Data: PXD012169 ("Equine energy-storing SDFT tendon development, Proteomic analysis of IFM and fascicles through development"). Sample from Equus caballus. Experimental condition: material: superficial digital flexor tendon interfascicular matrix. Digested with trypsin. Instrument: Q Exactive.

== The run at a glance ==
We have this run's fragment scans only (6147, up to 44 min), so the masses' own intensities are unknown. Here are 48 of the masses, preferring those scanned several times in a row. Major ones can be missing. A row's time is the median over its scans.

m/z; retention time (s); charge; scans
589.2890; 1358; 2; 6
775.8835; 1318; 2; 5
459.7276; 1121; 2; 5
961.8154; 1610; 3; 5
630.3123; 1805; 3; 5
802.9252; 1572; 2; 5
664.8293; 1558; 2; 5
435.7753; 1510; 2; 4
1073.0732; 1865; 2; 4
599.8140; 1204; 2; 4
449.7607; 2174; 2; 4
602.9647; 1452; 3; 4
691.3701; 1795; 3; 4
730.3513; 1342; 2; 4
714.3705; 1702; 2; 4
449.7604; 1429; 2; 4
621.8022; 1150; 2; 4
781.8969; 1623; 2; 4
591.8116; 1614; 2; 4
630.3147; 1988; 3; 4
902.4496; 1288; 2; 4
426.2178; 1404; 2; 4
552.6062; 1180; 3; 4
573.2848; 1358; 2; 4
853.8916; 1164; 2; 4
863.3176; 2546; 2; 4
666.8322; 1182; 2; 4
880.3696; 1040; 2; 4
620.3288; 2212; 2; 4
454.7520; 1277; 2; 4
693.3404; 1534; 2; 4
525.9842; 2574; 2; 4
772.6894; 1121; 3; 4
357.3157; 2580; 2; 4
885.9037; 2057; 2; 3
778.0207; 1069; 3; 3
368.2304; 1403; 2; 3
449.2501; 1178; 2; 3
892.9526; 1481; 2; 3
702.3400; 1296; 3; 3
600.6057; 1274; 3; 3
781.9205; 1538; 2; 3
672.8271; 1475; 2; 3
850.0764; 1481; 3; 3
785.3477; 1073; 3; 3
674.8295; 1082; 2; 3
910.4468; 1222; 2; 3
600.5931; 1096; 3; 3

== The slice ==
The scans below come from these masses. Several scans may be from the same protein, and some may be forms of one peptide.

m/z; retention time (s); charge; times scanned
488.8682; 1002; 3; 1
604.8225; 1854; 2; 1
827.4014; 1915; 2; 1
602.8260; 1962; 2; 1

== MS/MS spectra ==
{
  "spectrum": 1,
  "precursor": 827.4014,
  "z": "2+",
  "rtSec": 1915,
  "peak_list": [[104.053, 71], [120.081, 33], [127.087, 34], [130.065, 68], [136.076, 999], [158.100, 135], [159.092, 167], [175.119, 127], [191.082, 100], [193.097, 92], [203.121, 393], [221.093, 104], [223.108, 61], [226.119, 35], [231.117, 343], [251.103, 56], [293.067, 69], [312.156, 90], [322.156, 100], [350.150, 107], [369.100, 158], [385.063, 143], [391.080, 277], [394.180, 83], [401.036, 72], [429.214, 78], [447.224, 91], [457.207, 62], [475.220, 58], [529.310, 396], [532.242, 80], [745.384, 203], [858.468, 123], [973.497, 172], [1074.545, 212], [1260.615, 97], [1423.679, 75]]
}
Top candidate: MVYWTDISEPSIGR
Confidence in the match: confident
Protein: Nidogen-1 (NID1, F6XH19)
Ion assignments: {"104.053": "imm. M", "136.076": "imm. Y", "159.092": "imm. W", "175.119": "y1", "203.121": "a2", "231.117": "b2", "322.156": "internal-YW-28", "350.150": "internal-YW", "394.180": "b3", "529.310": "y5", "745.384": "y7", "858.468": "y8", "973.497": "y9", "1074.545": "y10", "1260.615": "y11", "1423.679": "y12"}

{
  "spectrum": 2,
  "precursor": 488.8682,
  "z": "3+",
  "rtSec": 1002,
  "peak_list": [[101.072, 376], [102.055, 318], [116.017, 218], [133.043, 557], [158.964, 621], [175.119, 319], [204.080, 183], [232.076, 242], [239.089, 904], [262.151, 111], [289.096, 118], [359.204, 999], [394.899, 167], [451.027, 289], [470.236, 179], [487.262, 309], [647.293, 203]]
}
Top candidate: AC[Carbamidomethyl]QDVDEC[Carbamidomethyl]QPSR
Confidence in the match: confident
Protein: Nidogen-1 (NID1, F6XH19)
Ion assignments: {"101.072": "imm. Q", "102.055": "imm. E", "133.043": "imm. C(cam)", "175.119": "y1", "204.080": "a2", "232.076": "b2", "262.151": "y2", "289.096": "internal-C[Carbamidomethyl]Q", "359.204": "y3", "470.236": "y4-17", "487.262": "y4", "647.293": "y5"}

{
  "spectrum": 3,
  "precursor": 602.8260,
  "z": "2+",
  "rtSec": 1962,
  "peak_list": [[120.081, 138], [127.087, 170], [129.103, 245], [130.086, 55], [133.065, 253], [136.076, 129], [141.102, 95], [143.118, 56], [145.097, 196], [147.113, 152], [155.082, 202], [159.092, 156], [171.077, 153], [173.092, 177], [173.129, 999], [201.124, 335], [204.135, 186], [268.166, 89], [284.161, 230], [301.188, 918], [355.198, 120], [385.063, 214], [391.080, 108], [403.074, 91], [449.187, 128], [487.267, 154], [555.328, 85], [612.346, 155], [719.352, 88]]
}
Top candidate: SLTALTMWPGK
Confidence in the match: confident
Protein: Solute carrier family 29 member 1 (SLC29A1, A0A3Q2HRQ8)
Ion assignments: {"127.087": "internal-PG-28", "129.103": "y1-18", "130.086": "y1-17", "145.097": "internal-TA-28", "147.113": "y1", "155.082": "internal-PG", "159.092": "imm. W", "173.092": "internal-TA", "173.129": "a2", "201.124": "b2", "204.135": "y2", "284.161": "b3-18", "301.188": "y3", "355.198": "b4-18", "487.267": "y4", "719.352": "y6"}

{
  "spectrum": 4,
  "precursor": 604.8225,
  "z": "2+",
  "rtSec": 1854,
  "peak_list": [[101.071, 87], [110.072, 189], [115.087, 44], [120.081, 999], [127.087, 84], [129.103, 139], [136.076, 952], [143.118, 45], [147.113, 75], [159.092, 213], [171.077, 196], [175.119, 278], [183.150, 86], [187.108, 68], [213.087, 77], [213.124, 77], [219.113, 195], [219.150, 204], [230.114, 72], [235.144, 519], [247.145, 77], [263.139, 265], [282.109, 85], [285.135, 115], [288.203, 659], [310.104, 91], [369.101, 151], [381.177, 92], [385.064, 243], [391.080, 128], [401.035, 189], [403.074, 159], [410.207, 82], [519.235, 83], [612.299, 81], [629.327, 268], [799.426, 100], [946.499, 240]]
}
Top candidate: YVFAVPEDIR
Confidence in the match: confident
Protein: Cadherin-5 (CDH5, F7AWA5)
Ion assignments: {"120.081": "imm. F", "136.076": "imm. Y", "175.119": "y1", "219.113": "internal-FA", "219.150": "internal-VF-28", "235.144": "a2", "247.145": "internal-VF", "263.139": "b2", "288.203": "y2", "410.207": "b3", "612.299": "y5-17", "629.327": "y5", "799.426": "y7", "946.499": "y8"}

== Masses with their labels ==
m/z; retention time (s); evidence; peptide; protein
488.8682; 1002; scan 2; AC[Carbamidomethyl]QDVDEC[Carbamidomethyl]QPSR; NID1
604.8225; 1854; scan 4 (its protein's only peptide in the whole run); YVFAVPEDIR; CDH5 (rests on one peptide)
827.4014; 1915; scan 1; MVYWTDISEPSIGR; NID1
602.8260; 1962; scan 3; SLTALTMWPGK; SLC29A1

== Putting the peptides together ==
- Scans 1 and 2: 2 peptides of Nidogen-1 (NID1, F6XH19). These scans cover residues 818-829 and 1010-1023 of its 1266 residues.